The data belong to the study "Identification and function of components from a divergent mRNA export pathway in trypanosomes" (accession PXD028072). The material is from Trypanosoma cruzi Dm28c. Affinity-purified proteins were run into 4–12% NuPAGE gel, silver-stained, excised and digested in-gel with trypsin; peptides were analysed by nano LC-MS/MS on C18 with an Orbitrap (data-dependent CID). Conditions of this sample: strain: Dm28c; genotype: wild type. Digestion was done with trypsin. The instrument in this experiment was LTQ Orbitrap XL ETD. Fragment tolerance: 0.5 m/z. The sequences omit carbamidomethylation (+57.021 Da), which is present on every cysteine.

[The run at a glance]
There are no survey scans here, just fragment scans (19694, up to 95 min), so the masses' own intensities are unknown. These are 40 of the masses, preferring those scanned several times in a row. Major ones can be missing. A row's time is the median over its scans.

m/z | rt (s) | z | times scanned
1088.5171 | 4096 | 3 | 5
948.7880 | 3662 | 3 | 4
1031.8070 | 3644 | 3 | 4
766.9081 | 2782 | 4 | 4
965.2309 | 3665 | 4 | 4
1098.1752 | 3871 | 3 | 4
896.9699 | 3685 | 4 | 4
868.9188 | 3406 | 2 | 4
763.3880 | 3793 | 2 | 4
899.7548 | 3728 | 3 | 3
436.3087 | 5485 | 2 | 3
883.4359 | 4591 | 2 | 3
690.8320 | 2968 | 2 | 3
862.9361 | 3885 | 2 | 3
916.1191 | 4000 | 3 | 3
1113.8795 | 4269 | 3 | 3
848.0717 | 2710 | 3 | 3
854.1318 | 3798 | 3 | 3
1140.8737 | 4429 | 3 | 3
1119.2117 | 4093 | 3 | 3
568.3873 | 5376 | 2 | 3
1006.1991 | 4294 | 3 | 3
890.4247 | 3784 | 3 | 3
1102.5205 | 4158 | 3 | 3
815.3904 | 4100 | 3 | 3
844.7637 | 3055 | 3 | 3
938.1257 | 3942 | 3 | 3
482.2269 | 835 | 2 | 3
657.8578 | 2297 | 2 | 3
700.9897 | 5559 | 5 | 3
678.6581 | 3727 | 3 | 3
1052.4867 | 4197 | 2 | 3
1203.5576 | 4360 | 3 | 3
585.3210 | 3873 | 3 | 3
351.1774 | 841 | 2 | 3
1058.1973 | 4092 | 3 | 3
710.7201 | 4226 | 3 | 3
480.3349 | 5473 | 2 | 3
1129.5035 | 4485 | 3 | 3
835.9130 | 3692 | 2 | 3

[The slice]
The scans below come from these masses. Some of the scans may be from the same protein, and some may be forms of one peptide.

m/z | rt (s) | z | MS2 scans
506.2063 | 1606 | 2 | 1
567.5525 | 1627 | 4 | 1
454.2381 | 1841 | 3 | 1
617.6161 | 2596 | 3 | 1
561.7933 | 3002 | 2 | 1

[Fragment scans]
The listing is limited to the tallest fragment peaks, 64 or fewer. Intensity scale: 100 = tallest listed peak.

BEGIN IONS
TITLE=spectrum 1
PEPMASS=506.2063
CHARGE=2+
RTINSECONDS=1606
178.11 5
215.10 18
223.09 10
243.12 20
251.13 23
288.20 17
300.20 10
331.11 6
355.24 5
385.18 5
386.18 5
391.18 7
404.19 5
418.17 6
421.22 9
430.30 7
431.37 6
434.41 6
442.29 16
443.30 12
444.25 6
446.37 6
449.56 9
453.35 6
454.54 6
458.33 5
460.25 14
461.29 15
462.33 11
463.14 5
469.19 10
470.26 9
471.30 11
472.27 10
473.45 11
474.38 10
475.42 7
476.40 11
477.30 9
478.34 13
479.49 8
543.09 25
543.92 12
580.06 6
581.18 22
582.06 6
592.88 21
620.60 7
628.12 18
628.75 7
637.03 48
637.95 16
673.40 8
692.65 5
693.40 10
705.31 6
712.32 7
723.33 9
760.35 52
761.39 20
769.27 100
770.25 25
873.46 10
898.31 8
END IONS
First choice: LEGMCCNK (0.98)
Peak labels: a2 (215.10), b2 (243.12), b3 (300.20), y6^2 (385.18), y3-NH3 (404.19), y3 (421.22), y4 (581.18), y4 13C (582.06), y5 (712.32), y6 (769.27), y6 13C (770.25), y7 (898.31)

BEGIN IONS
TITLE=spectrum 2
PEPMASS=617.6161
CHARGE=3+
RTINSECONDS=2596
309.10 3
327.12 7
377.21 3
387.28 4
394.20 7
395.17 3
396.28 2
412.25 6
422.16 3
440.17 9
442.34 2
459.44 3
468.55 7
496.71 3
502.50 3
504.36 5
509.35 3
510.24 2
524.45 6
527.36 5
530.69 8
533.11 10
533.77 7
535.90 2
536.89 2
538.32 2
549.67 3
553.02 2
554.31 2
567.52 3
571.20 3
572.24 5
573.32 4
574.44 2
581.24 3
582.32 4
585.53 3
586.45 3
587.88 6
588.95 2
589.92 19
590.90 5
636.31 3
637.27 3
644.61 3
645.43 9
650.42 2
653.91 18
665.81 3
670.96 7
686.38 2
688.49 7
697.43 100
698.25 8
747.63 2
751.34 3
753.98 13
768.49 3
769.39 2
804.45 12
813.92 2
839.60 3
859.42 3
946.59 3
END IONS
First choice: ENTLSQLEYHSGDAMR (0.99)
Peak labels: y3 (377.21), b4-H2O (440.17), b9-H2O^2 or y14-H2O^3 (530.69), y9^2 (533.11), y10^2 (589.92), y6 (636.31), y11^2 (653.91), y12^2 (697.43), y13^2 (753.98), y14^2 (804.45)

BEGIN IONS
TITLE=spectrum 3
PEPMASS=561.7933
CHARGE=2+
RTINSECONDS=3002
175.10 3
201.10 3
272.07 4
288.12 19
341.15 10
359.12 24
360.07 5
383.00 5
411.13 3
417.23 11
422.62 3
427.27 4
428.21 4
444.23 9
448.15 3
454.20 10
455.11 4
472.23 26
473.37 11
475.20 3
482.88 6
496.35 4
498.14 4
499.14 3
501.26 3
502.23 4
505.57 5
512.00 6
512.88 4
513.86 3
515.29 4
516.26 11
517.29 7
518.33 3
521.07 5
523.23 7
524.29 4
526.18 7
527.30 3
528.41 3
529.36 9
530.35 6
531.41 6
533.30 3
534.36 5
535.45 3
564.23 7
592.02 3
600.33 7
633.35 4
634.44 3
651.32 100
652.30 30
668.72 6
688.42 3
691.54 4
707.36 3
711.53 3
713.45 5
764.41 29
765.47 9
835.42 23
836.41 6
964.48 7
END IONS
First choice: SAEAISFELR (0.99)
Peak labels: y1 (175.10), b3 or y2 (288.12), b4-H2O (341.15), b4 (359.12), b4 13C (360.07), y3 (417.23), a5 (444.23), b5-H2O (454.20), b5-H2O 13C (455.11), b5 (472.23), b5 13C (473.37), y4 (564.23), y5-H2O (633.35), y5 (651.32), y5 13C (652.30), y6 (764.41), y6 13C (765.47), y7 (835.42), y7 13C (836.41), y8 (964.48)

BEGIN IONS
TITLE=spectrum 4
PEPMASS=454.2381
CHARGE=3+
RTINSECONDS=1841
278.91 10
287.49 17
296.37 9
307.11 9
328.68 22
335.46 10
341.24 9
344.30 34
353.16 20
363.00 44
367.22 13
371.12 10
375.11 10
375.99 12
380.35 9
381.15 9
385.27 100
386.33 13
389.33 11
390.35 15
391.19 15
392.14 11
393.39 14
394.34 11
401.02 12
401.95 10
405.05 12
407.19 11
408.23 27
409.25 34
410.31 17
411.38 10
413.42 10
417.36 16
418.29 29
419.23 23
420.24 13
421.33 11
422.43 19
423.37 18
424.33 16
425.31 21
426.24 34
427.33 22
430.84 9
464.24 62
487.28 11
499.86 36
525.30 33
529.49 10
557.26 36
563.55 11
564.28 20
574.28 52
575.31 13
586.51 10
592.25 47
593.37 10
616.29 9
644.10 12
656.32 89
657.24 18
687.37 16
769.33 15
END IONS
First choice: RPAEAMLQTSTR (0.99)
Peak labels: b6^2 (328.68), y6^2 (353.16), b7^2 (385.27), y4 (464.24), b9^2 (499.86), b5 (525.30), y5 (592.25), y5 13C (593.37), b6 (656.32), b6 13C (657.24), b7 (769.33)

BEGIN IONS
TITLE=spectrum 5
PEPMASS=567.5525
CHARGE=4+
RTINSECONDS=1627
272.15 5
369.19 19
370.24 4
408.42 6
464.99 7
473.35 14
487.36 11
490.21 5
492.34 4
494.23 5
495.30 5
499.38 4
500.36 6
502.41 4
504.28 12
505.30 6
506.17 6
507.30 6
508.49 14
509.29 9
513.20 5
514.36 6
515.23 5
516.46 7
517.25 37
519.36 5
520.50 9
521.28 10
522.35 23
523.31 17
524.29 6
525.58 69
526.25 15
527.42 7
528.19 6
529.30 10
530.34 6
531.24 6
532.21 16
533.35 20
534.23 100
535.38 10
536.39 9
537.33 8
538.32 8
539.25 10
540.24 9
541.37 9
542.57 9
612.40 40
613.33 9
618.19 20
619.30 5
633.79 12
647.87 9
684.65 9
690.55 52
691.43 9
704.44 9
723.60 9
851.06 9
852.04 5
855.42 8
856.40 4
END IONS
First choice: VVGNHQPQLAPSPSKDKDPPR (0.99)
Peak labels: y2 (272.15), y3 (369.19), b9^2 (487.36), b5-NH3 (490.21), y9^2 (520.50), y5 or y11^2 (612.40), y12^2 (647.87), y19^3 (690.55), y13^2 or a7 (704.44), y20^3 (723.60), y7 (855.42), y7 13C (856.40)

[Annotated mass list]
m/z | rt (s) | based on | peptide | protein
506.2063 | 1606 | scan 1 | LEGMCCNK | Leucine-rich repeat protein (V5BC30)
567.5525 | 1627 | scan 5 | VVGNHQPQLAPSPSKDKDPPR | Leucine-rich repeat protein (V5BC30)
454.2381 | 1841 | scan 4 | RPAEAMLQTSTR | Leucine-rich repeat protein (V5BC30)
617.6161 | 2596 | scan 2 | ENTLSQLEYHSGDAMR | Leucine-rich repeat protein (V5BC30)
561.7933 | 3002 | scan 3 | SAEAISFELR | Leucine-rich repeat protein (V5BC30)

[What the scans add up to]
- Scans 1, 2, 3, 4 and 5: 5 peptides of Leucine-rich repeat protein (TCDM_06378, V5BC30). These scans cover residues 461-476, 507-514, 590-599 and 656-688 of its 696 residues.